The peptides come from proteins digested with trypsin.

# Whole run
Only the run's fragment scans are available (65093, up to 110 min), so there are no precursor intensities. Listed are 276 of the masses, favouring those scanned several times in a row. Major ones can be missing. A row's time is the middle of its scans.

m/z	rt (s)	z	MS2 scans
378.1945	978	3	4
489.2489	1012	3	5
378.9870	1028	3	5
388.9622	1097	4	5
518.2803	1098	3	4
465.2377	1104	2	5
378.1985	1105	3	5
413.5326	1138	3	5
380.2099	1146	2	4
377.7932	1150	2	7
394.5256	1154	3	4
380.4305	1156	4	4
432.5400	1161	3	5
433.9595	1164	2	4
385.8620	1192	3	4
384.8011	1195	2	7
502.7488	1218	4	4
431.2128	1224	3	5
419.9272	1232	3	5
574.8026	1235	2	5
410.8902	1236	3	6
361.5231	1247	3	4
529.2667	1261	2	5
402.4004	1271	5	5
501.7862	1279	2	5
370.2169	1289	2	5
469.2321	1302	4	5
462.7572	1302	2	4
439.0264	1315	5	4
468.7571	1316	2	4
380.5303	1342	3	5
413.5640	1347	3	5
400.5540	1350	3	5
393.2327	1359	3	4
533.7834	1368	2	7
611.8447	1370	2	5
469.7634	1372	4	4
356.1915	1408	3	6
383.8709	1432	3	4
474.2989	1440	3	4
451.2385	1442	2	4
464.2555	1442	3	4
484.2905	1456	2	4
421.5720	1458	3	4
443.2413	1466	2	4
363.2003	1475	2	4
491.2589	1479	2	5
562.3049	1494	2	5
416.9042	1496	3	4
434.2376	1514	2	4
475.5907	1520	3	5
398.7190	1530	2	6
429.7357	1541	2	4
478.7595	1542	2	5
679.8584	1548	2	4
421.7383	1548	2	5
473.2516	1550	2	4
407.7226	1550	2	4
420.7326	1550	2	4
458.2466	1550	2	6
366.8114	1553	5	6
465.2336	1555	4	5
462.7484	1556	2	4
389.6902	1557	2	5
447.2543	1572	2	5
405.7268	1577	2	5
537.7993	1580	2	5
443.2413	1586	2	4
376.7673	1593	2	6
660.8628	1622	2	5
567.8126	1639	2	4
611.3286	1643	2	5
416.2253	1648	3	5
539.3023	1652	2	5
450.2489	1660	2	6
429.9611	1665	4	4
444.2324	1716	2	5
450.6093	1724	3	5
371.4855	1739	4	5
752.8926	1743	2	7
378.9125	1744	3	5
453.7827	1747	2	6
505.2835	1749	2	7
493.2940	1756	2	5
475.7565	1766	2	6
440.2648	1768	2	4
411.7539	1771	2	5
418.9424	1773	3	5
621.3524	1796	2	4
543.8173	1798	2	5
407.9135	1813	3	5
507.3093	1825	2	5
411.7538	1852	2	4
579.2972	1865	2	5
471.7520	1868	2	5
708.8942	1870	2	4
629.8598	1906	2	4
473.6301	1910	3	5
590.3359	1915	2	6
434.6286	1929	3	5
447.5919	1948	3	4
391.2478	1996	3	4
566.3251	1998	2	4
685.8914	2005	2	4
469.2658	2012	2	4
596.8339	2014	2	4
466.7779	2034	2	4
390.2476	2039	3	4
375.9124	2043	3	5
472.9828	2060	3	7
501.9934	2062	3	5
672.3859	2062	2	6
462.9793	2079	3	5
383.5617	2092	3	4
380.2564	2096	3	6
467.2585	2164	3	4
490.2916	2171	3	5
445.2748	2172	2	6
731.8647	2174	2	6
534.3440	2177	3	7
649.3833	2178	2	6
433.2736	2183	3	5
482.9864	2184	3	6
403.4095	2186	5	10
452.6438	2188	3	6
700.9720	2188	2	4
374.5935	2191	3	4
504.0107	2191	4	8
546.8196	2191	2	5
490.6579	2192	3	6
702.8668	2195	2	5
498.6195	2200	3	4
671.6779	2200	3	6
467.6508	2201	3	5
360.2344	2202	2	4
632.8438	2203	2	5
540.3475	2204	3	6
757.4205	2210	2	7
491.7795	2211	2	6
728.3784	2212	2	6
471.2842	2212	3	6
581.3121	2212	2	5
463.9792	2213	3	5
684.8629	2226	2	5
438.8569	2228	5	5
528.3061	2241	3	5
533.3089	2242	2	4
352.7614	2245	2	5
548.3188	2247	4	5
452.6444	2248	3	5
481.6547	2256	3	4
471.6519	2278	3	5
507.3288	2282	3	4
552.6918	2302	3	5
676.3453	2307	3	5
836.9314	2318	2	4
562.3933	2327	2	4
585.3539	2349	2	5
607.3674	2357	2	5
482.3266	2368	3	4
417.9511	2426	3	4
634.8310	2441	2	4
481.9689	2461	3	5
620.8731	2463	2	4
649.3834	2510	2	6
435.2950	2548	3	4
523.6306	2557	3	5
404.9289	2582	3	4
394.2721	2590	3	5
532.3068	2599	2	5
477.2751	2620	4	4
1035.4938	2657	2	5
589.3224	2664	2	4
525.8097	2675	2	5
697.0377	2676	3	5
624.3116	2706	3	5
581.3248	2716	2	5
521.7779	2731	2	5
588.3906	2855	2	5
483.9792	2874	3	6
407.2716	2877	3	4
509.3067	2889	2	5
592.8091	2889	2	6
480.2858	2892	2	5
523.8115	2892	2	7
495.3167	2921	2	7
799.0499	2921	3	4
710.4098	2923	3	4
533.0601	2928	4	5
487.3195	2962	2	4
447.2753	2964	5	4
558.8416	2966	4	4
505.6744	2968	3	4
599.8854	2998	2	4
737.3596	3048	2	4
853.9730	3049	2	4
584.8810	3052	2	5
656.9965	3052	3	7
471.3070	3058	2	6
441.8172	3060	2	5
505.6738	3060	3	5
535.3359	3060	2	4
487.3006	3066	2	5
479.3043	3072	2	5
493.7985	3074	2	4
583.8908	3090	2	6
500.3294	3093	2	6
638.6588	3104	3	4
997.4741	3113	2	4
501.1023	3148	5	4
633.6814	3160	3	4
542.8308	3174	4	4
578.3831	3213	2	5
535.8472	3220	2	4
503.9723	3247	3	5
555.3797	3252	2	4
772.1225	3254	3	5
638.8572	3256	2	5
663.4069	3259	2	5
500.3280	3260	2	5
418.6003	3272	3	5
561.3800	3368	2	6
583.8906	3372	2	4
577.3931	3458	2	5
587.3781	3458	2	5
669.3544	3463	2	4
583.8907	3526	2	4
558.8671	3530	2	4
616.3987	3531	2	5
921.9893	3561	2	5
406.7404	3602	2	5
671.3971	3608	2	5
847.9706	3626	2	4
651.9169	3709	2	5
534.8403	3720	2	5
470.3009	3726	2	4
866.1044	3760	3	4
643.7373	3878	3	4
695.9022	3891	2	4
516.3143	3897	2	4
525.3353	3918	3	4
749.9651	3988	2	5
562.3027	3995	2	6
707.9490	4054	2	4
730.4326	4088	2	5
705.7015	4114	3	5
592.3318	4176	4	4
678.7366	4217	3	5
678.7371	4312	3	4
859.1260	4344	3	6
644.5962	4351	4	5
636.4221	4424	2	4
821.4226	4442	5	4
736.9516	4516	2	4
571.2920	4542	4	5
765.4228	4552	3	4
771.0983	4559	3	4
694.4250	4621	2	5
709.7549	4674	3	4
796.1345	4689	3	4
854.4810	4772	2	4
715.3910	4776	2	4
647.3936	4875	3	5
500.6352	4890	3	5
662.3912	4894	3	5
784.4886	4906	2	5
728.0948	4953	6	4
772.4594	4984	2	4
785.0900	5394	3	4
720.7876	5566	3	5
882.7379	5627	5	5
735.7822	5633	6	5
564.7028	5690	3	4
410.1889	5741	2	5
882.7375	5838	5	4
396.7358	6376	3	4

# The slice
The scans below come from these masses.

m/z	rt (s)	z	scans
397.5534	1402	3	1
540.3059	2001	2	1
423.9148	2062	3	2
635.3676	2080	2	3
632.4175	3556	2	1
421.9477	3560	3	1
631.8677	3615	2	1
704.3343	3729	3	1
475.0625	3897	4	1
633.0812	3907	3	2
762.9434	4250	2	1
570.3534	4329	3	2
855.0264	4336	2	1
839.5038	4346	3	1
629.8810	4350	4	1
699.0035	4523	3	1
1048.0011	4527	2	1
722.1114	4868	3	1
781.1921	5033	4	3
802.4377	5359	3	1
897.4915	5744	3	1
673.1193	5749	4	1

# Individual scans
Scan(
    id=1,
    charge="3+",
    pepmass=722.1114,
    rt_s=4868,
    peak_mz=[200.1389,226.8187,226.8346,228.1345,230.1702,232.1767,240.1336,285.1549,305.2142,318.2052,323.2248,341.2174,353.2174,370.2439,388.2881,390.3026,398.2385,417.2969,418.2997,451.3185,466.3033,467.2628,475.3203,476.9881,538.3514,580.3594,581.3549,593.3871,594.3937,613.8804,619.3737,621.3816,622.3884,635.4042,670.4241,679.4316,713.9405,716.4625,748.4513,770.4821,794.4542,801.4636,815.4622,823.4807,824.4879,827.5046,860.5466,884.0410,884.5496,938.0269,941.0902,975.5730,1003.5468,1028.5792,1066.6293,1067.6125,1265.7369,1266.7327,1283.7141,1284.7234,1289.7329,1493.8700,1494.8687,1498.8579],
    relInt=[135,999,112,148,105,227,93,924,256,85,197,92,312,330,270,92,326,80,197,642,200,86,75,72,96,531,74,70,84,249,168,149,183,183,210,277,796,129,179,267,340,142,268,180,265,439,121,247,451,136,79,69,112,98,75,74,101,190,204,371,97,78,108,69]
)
Proposed peptides:
  IGNLLNLSLK(+304.21)DVEK(+304.21) (99%)
Peaks accounted for:
- b3, 285.1549
- intact tag, 305.2142
- internal-NLL, 341.2174
- a4, 370.2439
- b4, 398.2385
- y1, 451.3185
- y2, 580.3594
- y5^2, 613.8804
- y6^2, 670.4241
- y3, 679.4316
- y7^2, 713.9405
- internal-SLK(+304.21)D, 748.4513
- y8^2, 770.4821
- y4, 794.4542
- y9^2, 827.5046
- y10^2, 884.0410
- y10^2 M+1, 884.5496

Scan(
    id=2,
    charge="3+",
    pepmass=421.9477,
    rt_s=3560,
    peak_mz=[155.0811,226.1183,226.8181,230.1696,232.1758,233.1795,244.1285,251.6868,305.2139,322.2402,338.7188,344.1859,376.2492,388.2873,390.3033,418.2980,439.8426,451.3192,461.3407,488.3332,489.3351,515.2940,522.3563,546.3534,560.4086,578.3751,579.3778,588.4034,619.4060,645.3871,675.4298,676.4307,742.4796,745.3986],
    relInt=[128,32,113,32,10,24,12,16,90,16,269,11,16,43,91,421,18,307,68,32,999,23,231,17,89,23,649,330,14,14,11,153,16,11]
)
Proposed peptides:
  (+304.21)-LAVPGAK(+304.21) (98%)
Peaks accounted for:
- internal-PG, 155.0811
- internal-PGA, 226.1183
- intact tag, 305.2139
- y4^2, 338.7188
- a1, 390.3033
- b1, 418.2980
- y1, 451.3192
- a2, 461.3407
- b2, 489.3351
- y2, 522.3563
- a3, 560.4086
- y3, 579.3778
- b3, 588.4034
- y4, 676.4307
- b5, 742.4796

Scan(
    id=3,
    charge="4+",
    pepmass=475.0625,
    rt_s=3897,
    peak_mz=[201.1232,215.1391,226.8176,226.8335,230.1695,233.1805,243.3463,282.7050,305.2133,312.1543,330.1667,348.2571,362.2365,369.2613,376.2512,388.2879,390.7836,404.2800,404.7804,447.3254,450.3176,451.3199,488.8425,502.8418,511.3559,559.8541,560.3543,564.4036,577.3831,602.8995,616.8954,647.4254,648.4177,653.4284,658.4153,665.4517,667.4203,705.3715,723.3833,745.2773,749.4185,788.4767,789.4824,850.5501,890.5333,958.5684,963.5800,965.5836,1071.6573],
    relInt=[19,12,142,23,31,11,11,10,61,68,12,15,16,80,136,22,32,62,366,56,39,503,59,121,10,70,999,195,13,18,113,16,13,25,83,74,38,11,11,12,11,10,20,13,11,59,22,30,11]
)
Proposed peptides:
  (+304.21)-K(+304.21)APVDITIK(+304.21) (99%)
Peaks accounted for:
- internal-IT, 215.1391
- y2^2, 282.7050
- intact tag, 305.2133
- internal-PVD, 312.1543
- internal-DIT, 330.1667
- b1^2, 369.2613
- b2^2, 404.7804
- y1, 451.3199
- b4^2, 502.8418
- b5^2, 560.3543
- y2, 564.4036
- b6^2, 616.8954
- b7-H2O^2, 658.4153
- y3, 665.4517
- b7^2, 667.4203

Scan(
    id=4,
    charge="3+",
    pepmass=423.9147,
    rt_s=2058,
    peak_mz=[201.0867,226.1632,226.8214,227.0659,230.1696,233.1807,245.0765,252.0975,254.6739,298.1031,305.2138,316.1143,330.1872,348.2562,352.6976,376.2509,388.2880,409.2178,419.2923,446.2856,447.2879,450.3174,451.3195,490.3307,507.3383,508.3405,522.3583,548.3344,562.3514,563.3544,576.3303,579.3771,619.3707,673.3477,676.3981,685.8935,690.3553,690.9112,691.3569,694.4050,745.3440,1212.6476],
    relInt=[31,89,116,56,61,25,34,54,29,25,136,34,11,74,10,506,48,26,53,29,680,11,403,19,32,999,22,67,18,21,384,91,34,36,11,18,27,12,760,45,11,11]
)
Proposed peptides:
  (+304.21)-AAEDAGK(+304.21) (99%)
Peaks accounted for:
- internal-AE, 201.0867
- y1^2, 226.1632
- internal-ED-H2O, 227.0659
- internal-ED, 245.0765
- y2^2, 254.6739
- internal-AED-H2O, 298.1031
- intact tag, 305.2138
- internal-AED, 316.1143
- a1, 348.2562
- b1, 376.2509
- a2, 419.2923
- b2, 447.2879
- y1, 451.3195
- y2-H2O, 490.3307
- y2, 508.3405
- a3, 548.3344
- y3-NH3, 562.3514
- b3, 576.3303
- y3, 579.3771
- b4-H2O, 673.3477
- y4-H2O, 676.3981
- b4, 691.3569
- y4, 694.4050

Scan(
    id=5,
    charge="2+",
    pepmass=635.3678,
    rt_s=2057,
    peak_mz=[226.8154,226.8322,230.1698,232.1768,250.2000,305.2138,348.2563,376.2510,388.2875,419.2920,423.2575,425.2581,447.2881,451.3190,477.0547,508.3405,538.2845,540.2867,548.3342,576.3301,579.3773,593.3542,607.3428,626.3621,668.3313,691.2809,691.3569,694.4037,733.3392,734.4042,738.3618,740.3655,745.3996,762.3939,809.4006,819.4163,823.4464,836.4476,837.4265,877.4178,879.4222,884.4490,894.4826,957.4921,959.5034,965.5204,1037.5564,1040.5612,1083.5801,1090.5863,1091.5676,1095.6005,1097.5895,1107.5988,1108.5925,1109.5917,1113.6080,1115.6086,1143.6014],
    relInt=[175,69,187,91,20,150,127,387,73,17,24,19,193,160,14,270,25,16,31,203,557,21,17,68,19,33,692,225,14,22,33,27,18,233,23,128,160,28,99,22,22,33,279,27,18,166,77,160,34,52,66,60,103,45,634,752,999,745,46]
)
Same neutral mass as scan 4, in a different charge state and at about the same time. The peaks in common include scan 4's b1, b2, b3, b4, y1, y2, y3 and y4.
Proposed peptides:
  (+304.21)-AAEDAGK(+304.21) (99%)
Peaks accounted for:
- intact tag, 305.2138
- a1, 348.2563
- b1, 376.2510
- a2, 419.2920
- b2, 447.2881
- y1, 451.3190
- y2, 508.3405
- a3, 548.3342
- b3, 576.3301
- y3, 579.3773
- p-H2O^2, 626.3621
- b4, 691.3569
- y4, 694.4037
- a5, 734.4042
- b5, 762.3939
- b6, 819.4163
- y5, 823.4464
- y6, 894.4826

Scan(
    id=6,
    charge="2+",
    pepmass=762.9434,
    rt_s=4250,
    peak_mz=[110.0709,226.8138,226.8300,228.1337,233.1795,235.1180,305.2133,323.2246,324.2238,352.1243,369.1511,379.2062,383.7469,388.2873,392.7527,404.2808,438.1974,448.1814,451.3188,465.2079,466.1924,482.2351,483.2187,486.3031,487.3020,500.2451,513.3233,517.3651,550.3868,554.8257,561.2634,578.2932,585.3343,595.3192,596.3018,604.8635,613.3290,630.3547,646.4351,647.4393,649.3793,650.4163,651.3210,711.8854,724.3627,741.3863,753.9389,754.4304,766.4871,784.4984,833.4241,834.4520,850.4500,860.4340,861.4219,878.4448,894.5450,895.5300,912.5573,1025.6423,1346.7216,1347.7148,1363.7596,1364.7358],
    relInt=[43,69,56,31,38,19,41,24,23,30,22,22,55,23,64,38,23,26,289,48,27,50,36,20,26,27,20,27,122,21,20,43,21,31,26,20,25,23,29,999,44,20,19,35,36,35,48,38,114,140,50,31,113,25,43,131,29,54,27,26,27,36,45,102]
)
Proposed peptides:
  (+304.21)-APH(+15.99)DHPVK(+304.21) (30%)
  (+304.21)-AP(+15.99)HDHPVK(+304.21) (15%)
  something unlisted (55%)
Fragments explained for the leading candidate:
- immonium H, 110.0709
- internal-HP, 235.1180
- intact tag, 305.2133
- y4^2, 392.7527
- y1, 451.3188
- y2, 550.3868
- y3, 647.4393
- b4, 741.3863
- p-H2O^2, 753.9389
- p-NH3^2, 754.4304
- y4-H2O, 766.4871
- y4, 784.4984
- a5, 850.4500
- b5-H2O, 860.4340
- b5, 878.4448

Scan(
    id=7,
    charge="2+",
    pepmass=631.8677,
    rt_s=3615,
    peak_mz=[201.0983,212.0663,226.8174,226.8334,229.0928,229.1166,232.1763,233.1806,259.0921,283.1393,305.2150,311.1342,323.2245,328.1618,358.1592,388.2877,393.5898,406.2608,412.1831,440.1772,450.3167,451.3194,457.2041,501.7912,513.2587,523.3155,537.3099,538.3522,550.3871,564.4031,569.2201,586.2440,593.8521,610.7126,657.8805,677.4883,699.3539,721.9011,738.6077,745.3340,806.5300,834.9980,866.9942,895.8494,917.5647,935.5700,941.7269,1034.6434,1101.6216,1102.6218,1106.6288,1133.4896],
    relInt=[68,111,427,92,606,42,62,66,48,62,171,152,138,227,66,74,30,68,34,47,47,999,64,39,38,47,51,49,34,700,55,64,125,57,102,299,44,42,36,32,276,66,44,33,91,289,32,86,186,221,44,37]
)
Proposed peptides:
  NNVEELLK(+304.21) (50%)
  NNVEELIK(+304.21) (50%)
Fragments explained for the leading candidate:
- a2, 201.0983
- b2-NH3, 212.0663
- b2, 229.0928
- internal-VE, 229.1166
- internal-EE, 259.0921
- intact tag, 305.2150
- b3-NH3, 311.1342
- b3, 328.1618
- internal-VEE, 358.1592
- b4-NH3, 440.1772
- y1, 451.3194
- b4, 457.2041
- y2, 564.4031
- b5-NH3, 569.2201
- b5, 586.2440
- y3, 677.4883
- y4, 806.5300
- y5-H2O, 917.5647
- y5, 935.5700
- y6, 1034.6434

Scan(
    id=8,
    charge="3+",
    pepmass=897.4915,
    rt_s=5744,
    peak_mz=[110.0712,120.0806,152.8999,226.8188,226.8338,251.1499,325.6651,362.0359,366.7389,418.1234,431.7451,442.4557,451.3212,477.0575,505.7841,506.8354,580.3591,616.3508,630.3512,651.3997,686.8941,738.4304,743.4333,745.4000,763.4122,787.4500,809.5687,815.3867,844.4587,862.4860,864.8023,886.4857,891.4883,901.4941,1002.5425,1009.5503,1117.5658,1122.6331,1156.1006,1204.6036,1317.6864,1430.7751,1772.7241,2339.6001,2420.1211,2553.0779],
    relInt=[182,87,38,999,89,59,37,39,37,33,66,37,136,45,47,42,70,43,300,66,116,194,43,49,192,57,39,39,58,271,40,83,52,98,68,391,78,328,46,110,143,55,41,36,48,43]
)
Proposed peptides:
  (+304.21)-TIEDVFIHLLSDTYSAEK(+304.21) as its M+1 isotope (99%)
Peaks accounted for:
- immonium H, 110.0712
- immonium F, 120.0806
- internal-IH, 251.1499
- y1, 451.3212
- y2, 580.3591
- b8^2, 630.3512
- y3, 651.3997
- b9^2, 686.8941
- y4, 738.4304
- b10^2, 743.4333
- b4-H2O, 745.4000
- b4, 763.4122
- b12^2, 844.4587
- b5, 862.4860
- p-NH3^3, 891.4883
- y5, 901.4941
- y6, 1002.5425
- b6, 1009.5503
- y7, 1117.5658
- b7, 1122.6331
- y8, 1204.6036
- y9, 1317.6864
- y10, 1430.7751

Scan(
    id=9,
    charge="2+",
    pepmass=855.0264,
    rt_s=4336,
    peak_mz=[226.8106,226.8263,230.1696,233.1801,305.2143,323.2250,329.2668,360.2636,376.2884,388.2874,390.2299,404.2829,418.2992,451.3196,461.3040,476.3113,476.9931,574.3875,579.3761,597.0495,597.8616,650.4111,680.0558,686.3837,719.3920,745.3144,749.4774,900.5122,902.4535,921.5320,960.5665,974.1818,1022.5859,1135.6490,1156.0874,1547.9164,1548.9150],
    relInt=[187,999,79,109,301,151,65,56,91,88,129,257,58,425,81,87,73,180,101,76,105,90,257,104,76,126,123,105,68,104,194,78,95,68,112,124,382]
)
Proposed peptides:
  (+304.21)-VGLLTGDVAQK(+304.21) (99%)
Peaks accounted for:
- intact tag, 305.2143
- a1, 376.2884
- b1, 404.2829
- y1, 451.3196
- b2, 461.3040
- b3, 574.3875
- y2, 579.3761
- y3, 650.4111
- y4, 749.4774
- y6, 921.5320
- b7, 960.5665
- y7, 1022.5859

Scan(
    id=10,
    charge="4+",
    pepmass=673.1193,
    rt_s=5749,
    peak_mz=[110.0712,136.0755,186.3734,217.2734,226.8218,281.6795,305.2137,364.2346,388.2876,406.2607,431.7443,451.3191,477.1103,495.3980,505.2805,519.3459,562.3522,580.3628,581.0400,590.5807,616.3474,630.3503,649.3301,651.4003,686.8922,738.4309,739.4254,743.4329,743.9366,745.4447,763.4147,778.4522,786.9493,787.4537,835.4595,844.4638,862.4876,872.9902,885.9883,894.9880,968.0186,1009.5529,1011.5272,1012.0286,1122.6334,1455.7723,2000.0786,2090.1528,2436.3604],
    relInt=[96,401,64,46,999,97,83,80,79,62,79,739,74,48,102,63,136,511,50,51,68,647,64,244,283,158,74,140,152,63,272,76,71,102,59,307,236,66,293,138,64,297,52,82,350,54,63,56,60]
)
Proposed peptides:
  (+304.21)-TIEDVFIHLLSDTYSAEK(+304.21) (99%)
Peaks accounted for:
- immonium H, 110.0712
- immonium Y, 136.0755
- y2-H2O^2, 281.6795
- intact tag, 305.2137
- internal-IHL, 364.2346
- b1, 406.2607
- y1, 451.3191
- b2, 519.3459
- y2-H2O, 562.3522
- y2, 580.3628
- b8^2, 630.3503
- y3, 651.4003
- b9^2, 686.8922
- y4, 738.4309
- b10^2, 743.4329
- b10^2 M+1, 743.9366
- b4, 763.4147
- b11^2, 786.9493
- b11^2 M+1, 787.4537
- b12-H2O^2, 835.4595
- b12^2, 844.4638
- b5, 862.4876
- b13-H2O^2, 885.9883
- b13^2, 894.9880
- b6, 1009.5529
- b7, 1122.6334

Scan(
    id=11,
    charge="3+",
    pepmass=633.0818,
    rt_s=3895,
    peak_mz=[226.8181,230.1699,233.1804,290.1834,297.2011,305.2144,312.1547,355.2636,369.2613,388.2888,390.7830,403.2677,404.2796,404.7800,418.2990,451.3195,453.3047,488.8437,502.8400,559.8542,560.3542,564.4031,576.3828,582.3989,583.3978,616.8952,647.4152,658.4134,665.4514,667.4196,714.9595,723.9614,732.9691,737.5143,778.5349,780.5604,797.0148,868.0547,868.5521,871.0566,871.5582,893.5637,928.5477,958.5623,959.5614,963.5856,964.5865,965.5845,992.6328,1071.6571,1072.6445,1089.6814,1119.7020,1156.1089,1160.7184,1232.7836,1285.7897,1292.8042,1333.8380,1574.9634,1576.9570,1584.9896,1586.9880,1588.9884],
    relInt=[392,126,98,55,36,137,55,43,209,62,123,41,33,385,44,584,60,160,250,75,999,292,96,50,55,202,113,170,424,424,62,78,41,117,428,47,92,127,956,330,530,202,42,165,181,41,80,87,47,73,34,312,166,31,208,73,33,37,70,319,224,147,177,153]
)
The same neutral mass as scan 3, at another charge and at about the same time. Recurring here: scan 3's b2^2, b4^2, b5^2, b6^2, b7^2, y1, y2 and y3.
Proposed peptides:
  (+304.21)-K(+304.21)APVDITIK(+304.21) (99%)
Peaks accounted for:
- intact tag, 305.2144
- internal-PVD, 312.1547
- b1^2, 369.2613
- b2^2, 404.7800
- y1, 451.3195
- b3^2, 453.3047
- b4^2, 502.8400
- b5^2, 560.3542
- y2, 564.4031
- b6^2, 616.8952
- b7-H2O^2, 658.4134
- y3, 665.4514
- b7^2, 667.4196
- b8-H2O^2, 714.9595
- b8^2, 723.9614
- b1, 737.5143
- y4, 778.5349
- a2, 780.5604
- y5, 893.5637
- y6, 992.6328
- y7, 1089.6814
- b5, 1119.7020
- y8, 1160.7184
- b6, 1232.7836
- b7, 1333.8380

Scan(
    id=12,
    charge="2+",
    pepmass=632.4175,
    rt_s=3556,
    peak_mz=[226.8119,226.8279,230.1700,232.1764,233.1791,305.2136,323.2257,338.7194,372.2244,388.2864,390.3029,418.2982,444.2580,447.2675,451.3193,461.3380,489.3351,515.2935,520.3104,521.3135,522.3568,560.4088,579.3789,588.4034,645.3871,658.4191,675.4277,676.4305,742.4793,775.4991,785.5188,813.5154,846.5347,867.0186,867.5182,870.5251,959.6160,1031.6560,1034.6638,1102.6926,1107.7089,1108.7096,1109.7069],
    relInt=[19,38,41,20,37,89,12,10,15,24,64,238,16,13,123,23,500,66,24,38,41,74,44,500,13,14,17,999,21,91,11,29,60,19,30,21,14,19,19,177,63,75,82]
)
The same neutral mass as scan 2, at another charge and at about the same time. The peaks in common include that scan's b2, b3, b5, y1, y2, y3, y4 and y4^2.
Proposed peptides:
  (+304.21)-LAVPGAK(+304.21) (99%)
Peaks accounted for:
- intact tag, 305.2136
- y4^2, 338.7194
- a1, 390.3029
- b1, 418.2982
- y1, 451.3193
- a2, 461.3380
- b2, 489.3351
- y2, 522.3568
- a3, 560.4088
- y3, 579.3789
- b3, 588.4034
- y4-H2O, 658.4191
- y4, 676.4305
- b5, 742.4793
- y5, 775.4991
- a6, 785.5188
- b6, 813.5154
- y6, 846.5347

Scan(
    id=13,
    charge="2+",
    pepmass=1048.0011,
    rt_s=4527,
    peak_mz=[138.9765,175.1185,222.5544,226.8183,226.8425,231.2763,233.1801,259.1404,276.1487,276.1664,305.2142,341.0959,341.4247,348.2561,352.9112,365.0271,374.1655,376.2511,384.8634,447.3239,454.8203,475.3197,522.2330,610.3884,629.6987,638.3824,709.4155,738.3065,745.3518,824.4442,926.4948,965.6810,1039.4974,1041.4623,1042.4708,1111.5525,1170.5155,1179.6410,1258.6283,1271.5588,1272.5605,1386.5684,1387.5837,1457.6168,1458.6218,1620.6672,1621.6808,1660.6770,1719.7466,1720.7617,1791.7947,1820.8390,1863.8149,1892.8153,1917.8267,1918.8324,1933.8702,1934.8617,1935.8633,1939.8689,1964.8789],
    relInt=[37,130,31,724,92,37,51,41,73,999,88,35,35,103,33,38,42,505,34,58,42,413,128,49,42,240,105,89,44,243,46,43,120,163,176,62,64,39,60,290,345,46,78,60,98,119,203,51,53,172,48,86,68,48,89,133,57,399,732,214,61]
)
Proposed peptides:
  (+304.21)-AVYADTEGFVSEMDTR (99%)
Peaks accounted for:
- y1, 175.1185
- y2-NH3, 259.1404
- y2, 276.1664
- intact tag, 305.2142
- a1, 348.2561
- y3-NH3, 374.1655
- b1, 376.2511
- a2, 447.3239
- b2, 475.3197
- y4, 522.2330
- a3, 610.3884
- b3, 638.3824
- b4, 709.4155
- y6, 738.3065
- b5, 824.4442
- p-NH3^2, 1039.4974
- y9, 1041.4623
- y9 M+1, 1042.4708
- b8, 1111.5525
- y10, 1170.5155
- b9, 1258.6283
- y11, 1271.5588
- y11 M+1, 1272.5605
- y12, 1386.5684
- y12 M+1, 1387.5837
- y13, 1457.6168
- y13 M+1, 1458.6218
- y14, 1620.6672
- y14 M+1, 1621.6808
- y15, 1719.7466

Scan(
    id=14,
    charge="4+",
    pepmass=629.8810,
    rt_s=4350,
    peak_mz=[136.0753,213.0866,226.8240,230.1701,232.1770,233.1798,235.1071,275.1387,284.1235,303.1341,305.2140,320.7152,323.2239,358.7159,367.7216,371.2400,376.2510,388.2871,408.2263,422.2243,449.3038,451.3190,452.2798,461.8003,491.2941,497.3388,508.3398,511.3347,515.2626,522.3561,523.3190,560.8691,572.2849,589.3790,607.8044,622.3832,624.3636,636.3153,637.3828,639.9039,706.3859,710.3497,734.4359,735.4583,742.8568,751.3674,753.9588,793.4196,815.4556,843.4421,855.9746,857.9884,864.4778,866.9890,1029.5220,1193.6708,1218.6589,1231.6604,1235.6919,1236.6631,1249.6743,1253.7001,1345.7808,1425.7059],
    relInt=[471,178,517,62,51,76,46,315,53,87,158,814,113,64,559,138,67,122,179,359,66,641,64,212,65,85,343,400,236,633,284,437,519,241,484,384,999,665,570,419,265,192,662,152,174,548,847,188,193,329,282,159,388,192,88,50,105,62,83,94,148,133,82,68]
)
Proposed peptides:
  (+304.21)-K(+304.21)GQVVGTIDFQLNGK(+304.21) (99%)
Peaks accounted for:
- intact tag, 305.2140
- y1, 451.3190
- b3^2, 461.8003
- y2, 508.3398
- b4^2, 511.3347
- b5^2, 560.8691
- b6^2, 589.3790
- y3, 622.3832
- b7^2, 639.9039
- b9^2, 753.9588
Apparently also in the isolation window: (+304.21)-WTNHWNAGFTYTPDAK(+304.21)/4 at m/z 630.07, with y2 522.3561, y3 637.3828, b3 706.3859, y4 734.4359, b4 843.4421, b5 1029.5220

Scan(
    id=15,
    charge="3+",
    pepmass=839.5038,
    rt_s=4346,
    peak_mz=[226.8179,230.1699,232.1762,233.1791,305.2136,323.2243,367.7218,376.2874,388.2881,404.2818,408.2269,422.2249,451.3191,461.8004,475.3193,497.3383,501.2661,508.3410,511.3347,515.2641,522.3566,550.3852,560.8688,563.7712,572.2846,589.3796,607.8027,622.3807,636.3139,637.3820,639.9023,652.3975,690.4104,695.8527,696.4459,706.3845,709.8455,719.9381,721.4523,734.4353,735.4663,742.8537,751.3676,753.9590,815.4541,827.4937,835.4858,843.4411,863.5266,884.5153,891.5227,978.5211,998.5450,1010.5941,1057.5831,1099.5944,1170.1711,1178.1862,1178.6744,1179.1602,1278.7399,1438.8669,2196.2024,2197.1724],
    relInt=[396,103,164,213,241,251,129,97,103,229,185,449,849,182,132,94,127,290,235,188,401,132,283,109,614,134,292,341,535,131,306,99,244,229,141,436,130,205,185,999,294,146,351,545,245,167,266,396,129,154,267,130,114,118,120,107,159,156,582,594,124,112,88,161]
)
The same neutral mass as scan 14, in a different charge state and at about the same time. Shared peaks include scan 14's b4^2, b5^2, b6^2, b7^2, b9^2, y1, y2 and y3.
Proposed peptides:
  (+304.21)-K(+304.21)GQVVGTIDFQLNGK(+304.21) (99%)
Peaks accounted for:
- intact tag, 305.2136
- y1, 451.3191
- b3^2, 461.8004
- y2, 508.3410
- b4^2, 511.3347
- b5^2, 560.8688
- b6^2, 589.3796
- y3, 622.3807
- b7^2, 639.9023
- b8^2, 696.4459
- y4, 735.4663
- b9^2, 753.9590
- b10^2, 827.4937
- y5, 863.5266
- b11^2, 891.5227
- y6, 1010.5941

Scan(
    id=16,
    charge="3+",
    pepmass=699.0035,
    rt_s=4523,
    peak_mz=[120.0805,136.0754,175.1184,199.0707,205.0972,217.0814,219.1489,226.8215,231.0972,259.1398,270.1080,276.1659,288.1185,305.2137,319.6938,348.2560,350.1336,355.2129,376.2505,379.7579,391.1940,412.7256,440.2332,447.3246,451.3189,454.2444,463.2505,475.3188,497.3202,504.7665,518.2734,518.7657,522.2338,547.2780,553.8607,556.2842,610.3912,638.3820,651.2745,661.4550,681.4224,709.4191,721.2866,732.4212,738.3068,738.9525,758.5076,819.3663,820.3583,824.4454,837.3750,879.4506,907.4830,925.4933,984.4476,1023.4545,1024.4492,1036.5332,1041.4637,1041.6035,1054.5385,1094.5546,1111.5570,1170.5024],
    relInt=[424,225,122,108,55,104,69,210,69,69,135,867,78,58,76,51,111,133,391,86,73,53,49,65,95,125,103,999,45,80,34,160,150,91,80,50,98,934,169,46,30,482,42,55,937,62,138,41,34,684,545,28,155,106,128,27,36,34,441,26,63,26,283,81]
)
The same neutral mass as scan 13, in a different charge state and at about the same time. Shared peaks include that scan's b5, b8, y1, y2, y4, y6, y9 and y10.
Proposed peptides:
  (+304.21)-AVYADTEGFVSEMDTR (99%)
Peaks accounted for:
- immonium F, 120.0805
- immonium Y, 136.0754
- y1, 175.1184
- internal-DT-H2O, 199.0707
- internal-GF, 205.0972
- internal-DT, 217.0814
- internal-TE, 231.0972
- y2-NH3, 259.1398
- internal-ADT-H2O, 270.1080
- y2, 276.1659
- internal-ADT, 288.1185
- intact tag, 305.2137
- a1, 348.2560
- internal-YAD, 350.1336
- b1, 376.2505
- y3, 391.1940
- a2, 447.3246
- b2, 475.3188
- y4, 522.2338
- a3, 610.3912
- b3, 638.3820
- y5, 651.2745
- a4, 681.4224
- b4, 709.4191
- y6-NH3, 721.2866
- y6, 738.3068
- y7-H2O, 819.3663
- b5, 824.4454
- y7, 837.3750
- b6-H2O, 907.4830
- b6, 925.4933
- y8, 984.4476
- y9-H2O, 1023.4545
- b7-H2O, 1036.5332
- y9, 1041.4637
- b7, 1054.5385
- b8, 1111.5570
- y10, 1170.5024

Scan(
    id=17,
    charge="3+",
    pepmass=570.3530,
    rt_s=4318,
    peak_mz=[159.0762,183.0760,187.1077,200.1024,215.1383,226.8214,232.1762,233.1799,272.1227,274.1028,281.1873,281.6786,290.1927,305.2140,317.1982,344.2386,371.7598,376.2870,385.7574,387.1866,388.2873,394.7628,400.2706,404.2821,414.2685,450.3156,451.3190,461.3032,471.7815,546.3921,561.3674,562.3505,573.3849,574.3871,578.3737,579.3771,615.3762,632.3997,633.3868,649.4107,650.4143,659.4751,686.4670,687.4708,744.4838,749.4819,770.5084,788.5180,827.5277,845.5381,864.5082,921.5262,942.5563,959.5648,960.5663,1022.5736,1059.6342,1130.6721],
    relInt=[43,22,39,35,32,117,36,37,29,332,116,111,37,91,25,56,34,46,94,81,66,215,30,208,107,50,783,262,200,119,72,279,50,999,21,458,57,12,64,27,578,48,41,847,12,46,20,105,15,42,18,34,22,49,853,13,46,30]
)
Same neutral mass as scan 9, in a different charge state and at about the same time. Shared peaks include that scan's b3, b7, y1, y2, y3, y4, y6 and y7.
Proposed peptides:
  (+304.21)-VGLLTGDVAQK(+304.21) (99%)
Peaks accounted for:
- internal-TG, 159.0762
- internal-AQ, 200.1024
- internal-LT, 215.1383
- internal-GDV, 272.1227
- internal-TGD, 274.1028
- y2-NH3^2, 281.6786
- y2^2, 290.1927
- intact tag, 305.2140
- y3-NH3^2, 317.1982
- a1, 376.2870
- internal-LTGD, 387.1866
- b1, 404.2821
- y1, 451.3190
- b2, 461.3032
- a3, 546.3921
- y2-H2O, 561.3674
- y2-NH3, 562.3505
- b3, 574.3871
- y2, 579.3771
- y3-H2O, 632.3997
- y3-NH3, 633.3868
- y3, 650.4143
- a4, 659.4751
- b4, 687.4708
- y4, 749.4819
- b5-H2O, 770.5084
- b5, 788.5180
- b6-H2O, 827.5277
- b6, 845.5381
- y5, 864.5082
- y6, 921.5262
- b7-H2O, 942.5563
- b7, 960.5663
- y7, 1022.5736
- b8, 1059.6342
- b9, 1130.6721

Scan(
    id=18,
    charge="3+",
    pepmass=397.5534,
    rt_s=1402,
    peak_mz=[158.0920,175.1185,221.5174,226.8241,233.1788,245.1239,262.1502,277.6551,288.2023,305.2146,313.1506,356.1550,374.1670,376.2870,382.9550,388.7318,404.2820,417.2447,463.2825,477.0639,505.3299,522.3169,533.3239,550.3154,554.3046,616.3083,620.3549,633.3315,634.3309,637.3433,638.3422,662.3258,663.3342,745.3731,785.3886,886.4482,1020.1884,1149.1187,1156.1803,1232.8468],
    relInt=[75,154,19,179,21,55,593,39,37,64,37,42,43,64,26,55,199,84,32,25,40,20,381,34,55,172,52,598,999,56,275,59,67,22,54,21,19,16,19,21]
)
Proposed peptides:
  (+304.21)-TGSSHELR (90%)
Peaks accounted for:
- y1-NH3, 158.0920
- y1, 175.1185
- y4^2, 277.6551
- y2, 288.2023
- intact tag, 305.2146
- y3, 417.2447
- b2, 463.2825
- a3, 522.3169
- b3, 550.3154
- y4, 554.3046
- b4, 637.3433
- y7, 785.3886

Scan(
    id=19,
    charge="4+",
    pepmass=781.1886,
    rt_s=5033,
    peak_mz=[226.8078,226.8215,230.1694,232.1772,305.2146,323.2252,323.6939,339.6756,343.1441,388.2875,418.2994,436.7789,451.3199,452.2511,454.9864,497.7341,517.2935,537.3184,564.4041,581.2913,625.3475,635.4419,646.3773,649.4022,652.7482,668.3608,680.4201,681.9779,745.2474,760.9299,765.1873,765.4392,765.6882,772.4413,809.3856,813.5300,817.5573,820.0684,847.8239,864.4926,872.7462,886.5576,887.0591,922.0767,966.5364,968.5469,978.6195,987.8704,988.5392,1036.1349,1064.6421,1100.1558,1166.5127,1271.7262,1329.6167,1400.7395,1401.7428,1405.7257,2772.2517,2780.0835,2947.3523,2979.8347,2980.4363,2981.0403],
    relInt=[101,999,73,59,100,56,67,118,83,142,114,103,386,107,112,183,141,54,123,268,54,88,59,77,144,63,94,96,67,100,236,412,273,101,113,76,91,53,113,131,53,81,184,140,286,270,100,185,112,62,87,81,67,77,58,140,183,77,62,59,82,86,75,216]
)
Proposed peptides:
  (+304.21)-M(+15.99)EPMNAGDLAFFDK(+304.21)IPLK(+304.21)R (50%)
  (+304.21)-M(+15.99)EPMNAGDIAFFDK(+304.21)IPLK(+304.21)R (50%)
Fragments explained for the leading candidate:
- intact tag, 305.2146
- b1, 452.2511
- y6^3, 454.9864
- b2-CH4SO, 517.2935
- b2, 581.2913
- y11^3, 652.7482
- y6^2, 681.9779
- p-CH4SO^4, 765.1873
- p-CH4SO^4 M+1, 765.4392
- p-CH4SO^4 M+2, 765.6882
- b4, 809.3856
- y4, 817.5573
- y17^3, 847.8239
- y9^2, 886.5576
- y10^2, 922.0767
- y11^2, 978.6195
- y12^2, 1036.1349
- y13^2, 1064.6421
- y14^2, 1100.1558
- b8, 1166.5127

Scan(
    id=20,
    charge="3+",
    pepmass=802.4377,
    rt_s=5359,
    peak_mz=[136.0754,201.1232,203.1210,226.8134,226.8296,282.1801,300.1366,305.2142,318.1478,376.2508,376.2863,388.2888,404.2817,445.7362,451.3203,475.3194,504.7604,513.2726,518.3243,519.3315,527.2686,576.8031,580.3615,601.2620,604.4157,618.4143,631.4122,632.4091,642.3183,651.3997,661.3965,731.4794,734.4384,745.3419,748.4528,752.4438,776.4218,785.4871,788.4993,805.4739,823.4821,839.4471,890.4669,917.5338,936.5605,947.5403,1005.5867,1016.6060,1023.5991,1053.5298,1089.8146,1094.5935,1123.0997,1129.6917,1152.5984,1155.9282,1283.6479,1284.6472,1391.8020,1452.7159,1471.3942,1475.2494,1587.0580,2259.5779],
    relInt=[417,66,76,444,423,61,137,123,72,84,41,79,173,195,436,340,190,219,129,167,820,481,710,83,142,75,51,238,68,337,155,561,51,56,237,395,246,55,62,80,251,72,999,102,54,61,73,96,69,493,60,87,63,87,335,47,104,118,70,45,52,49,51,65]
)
Proposed peptides:
  (+304.21)-AVWDNYVMVSLATAEK(+304.21) (99%)
Peaks accounted for:
- immonium Y, 136.0754
- internal-SL, 201.1232
- internal-MVS-H2O, 300.1366
- intact tag, 305.2142
- internal-MVS, 318.1478
- b1, 376.2508
- y1, 451.3203
- b2, 475.3194
- y2, 580.3615
- y3, 651.3997
- b3, 661.3965
- y4-H2O, 734.4384
- y4, 752.4438
- b4, 776.4218
- y5-H2O, 805.4739
- y5, 823.4821
- b5, 890.4669
- y6, 936.5605
- y7-H2O, 1005.5867
- y7, 1023.5991
- b6, 1053.5298
- b7, 1152.5984
- b8, 1283.6479
- b8 M+1, 1284.6472
- b10-NH3, 1452.7159

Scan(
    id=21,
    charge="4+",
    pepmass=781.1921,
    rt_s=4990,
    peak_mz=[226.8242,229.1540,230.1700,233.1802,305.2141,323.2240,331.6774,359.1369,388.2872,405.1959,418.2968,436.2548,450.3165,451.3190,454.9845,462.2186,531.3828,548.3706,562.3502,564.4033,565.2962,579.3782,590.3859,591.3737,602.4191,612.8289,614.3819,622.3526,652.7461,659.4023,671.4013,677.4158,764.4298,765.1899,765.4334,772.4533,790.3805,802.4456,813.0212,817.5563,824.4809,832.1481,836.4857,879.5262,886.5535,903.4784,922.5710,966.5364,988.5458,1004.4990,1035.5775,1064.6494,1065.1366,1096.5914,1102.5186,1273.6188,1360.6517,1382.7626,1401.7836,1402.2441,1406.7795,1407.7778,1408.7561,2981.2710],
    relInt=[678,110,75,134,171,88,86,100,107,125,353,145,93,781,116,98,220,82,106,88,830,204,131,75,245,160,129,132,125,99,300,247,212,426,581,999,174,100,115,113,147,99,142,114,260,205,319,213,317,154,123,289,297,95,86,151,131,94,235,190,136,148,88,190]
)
Proposed peptides:
  (+304.21)-MEPM(+15.99)NAGDLAFFDK(+304.21)IPLK(+304.21)R (45%)
  (+304.21)-MEPM(+15.99)NAGDIAFFDK(+304.21)IPLK(+304.21)R (45%)
Fragments explained for the leading candidate:
- intact tag, 305.2141
- b1, 436.2548
- y6^3, 454.9845
- b2, 565.2962
- y9^3, 591.3737
- y11^3, 652.7461
- p-CH4SO^4, 765.1899
- y8^2, 813.0212
- y4, 817.5563
- y9^2, 886.5535
- y13^2, 1064.6494
- b8-CH4SO, 1102.5186

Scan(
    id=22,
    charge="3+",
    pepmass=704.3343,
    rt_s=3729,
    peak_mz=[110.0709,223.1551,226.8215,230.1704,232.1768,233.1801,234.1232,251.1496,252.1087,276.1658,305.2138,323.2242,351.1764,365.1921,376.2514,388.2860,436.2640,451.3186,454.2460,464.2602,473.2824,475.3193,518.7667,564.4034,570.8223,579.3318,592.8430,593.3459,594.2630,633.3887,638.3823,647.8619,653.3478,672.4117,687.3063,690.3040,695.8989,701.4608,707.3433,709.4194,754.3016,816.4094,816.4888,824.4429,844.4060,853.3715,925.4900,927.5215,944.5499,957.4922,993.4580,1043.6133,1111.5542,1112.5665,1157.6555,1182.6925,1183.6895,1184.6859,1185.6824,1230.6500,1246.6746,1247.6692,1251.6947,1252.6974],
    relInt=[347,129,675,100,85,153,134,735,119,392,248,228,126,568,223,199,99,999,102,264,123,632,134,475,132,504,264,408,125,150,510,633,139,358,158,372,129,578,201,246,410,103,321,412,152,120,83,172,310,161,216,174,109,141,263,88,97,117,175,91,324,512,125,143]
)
Compared with scan 16, the neutral mass is about 15.99 Da heavier. Recurring here: that scan's b1, b2, b3, b4, b5, b6, b8 and y2. Shifted by that mass: that scan's y6 to 754.3016, y7 to 853.3715.
Proposed peptides:
  (+304.21)-AVYADTEGFVSEM(+15.99)DTR (99%)
Peaks accounted for:
- y2, 276.1658
- intact tag, 305.2138
- b1, 376.2514
- b2, 475.3193
- b3, 638.3823
- y6-CH4SO, 690.3040
- b4, 709.4194
- y6, 754.3016
- b5, 824.4429
- y7, 853.3715
- b6, 925.4900
- y9-CH4SO, 993.4580
- b8, 1111.5542
- b8 M+1, 1112.5665

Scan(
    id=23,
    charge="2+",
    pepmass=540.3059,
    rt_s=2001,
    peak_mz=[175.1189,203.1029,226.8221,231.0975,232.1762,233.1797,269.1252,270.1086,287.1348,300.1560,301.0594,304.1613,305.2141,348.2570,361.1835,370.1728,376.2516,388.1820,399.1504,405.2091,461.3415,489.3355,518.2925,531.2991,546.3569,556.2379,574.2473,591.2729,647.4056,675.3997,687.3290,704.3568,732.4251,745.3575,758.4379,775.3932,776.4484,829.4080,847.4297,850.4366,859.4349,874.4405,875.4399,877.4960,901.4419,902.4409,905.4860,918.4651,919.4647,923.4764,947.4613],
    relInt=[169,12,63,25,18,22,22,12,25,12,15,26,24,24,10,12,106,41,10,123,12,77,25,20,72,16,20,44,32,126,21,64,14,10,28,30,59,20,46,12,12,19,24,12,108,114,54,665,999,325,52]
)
Proposed peptides:
  (+304.21)-AIGETER (99%)
Peaks accounted for:
- y1, 175.1189
- y2-NH3, 287.1348
- internal-IGE, 300.1560
- y2, 304.1613
- intact tag, 305.2141
- a1, 348.2570
- b1, 376.2516
- y3-NH3, 388.1820
- y3, 405.2091
- a2, 461.3415
- b2, 489.3355
- p-H2O^2, 531.2991
- b3, 546.3569
- y5-NH3, 574.2473
- y5, 591.2729
- a4, 647.4056
- b4, 675.3997
- y6-NH3, 687.3290
- y6, 704.3568
- b5-H2O, 758.4379
- b5, 776.4484
- a6, 877.4960
- b6, 905.4860

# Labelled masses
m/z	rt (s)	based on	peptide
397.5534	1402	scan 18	(+304.21)-TGSSHELR
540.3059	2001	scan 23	(+304.21)-AIGETER
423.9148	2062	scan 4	(+304.21)-AAEDAGK(+304.21)
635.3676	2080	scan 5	(+304.21)-AAEDAGK(+304.21)
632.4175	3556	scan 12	(+304.21)-LAVPGAK(+304.21)
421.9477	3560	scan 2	(+304.21)-LAVPGAK(+304.21)
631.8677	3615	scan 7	NNVEELLK(+304.21) (I or L uncertain)
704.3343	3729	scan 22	(+304.21)-AVYADTEGFVSEM(+15.99)DTR
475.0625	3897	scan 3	(+304.21)-K(+304.21)APVDITIK(+304.21)
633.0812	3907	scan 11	(+304.21)-K(+304.21)APVDITIK(+304.21)
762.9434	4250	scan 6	(+304.21)-APH(+15.99)DHPVK(+304.21) (only a guess)
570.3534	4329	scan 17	(+304.21)-VGLLTGDVAQK(+304.21)
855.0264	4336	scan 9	(+304.21)-VGLLTGDVAQK(+304.21)
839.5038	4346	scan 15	(+304.21)-K(+304.21)GQVVGTIDFQLNGK(+304.21)
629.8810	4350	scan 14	(+304.21)-K(+304.21)GQVVGTIDFQLNGK(+304.21)
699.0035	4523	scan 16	(+304.21)-AVYADTEGFVSEMDTR
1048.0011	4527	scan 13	(+304.21)-AVYADTEGFVSEMDTR
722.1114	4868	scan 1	IGNLLNLSLK(+304.21)DVEK(+304.21)
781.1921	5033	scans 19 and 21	(+304.21)-M(+15.99)EPMNAGDLAFFDK(+304.21)IPLK(+304.21)R (I or L uncertain)
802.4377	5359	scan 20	(+304.21)-AVWDNYVMVSLATAEK(+304.21)
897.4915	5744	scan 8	(+304.21)-TIEDVFIHLLSDTYSAEK(+304.21) as its M+1 isotope
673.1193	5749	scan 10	(+304.21)-TIEDVFIHLLSDTYSAEK(+304.21)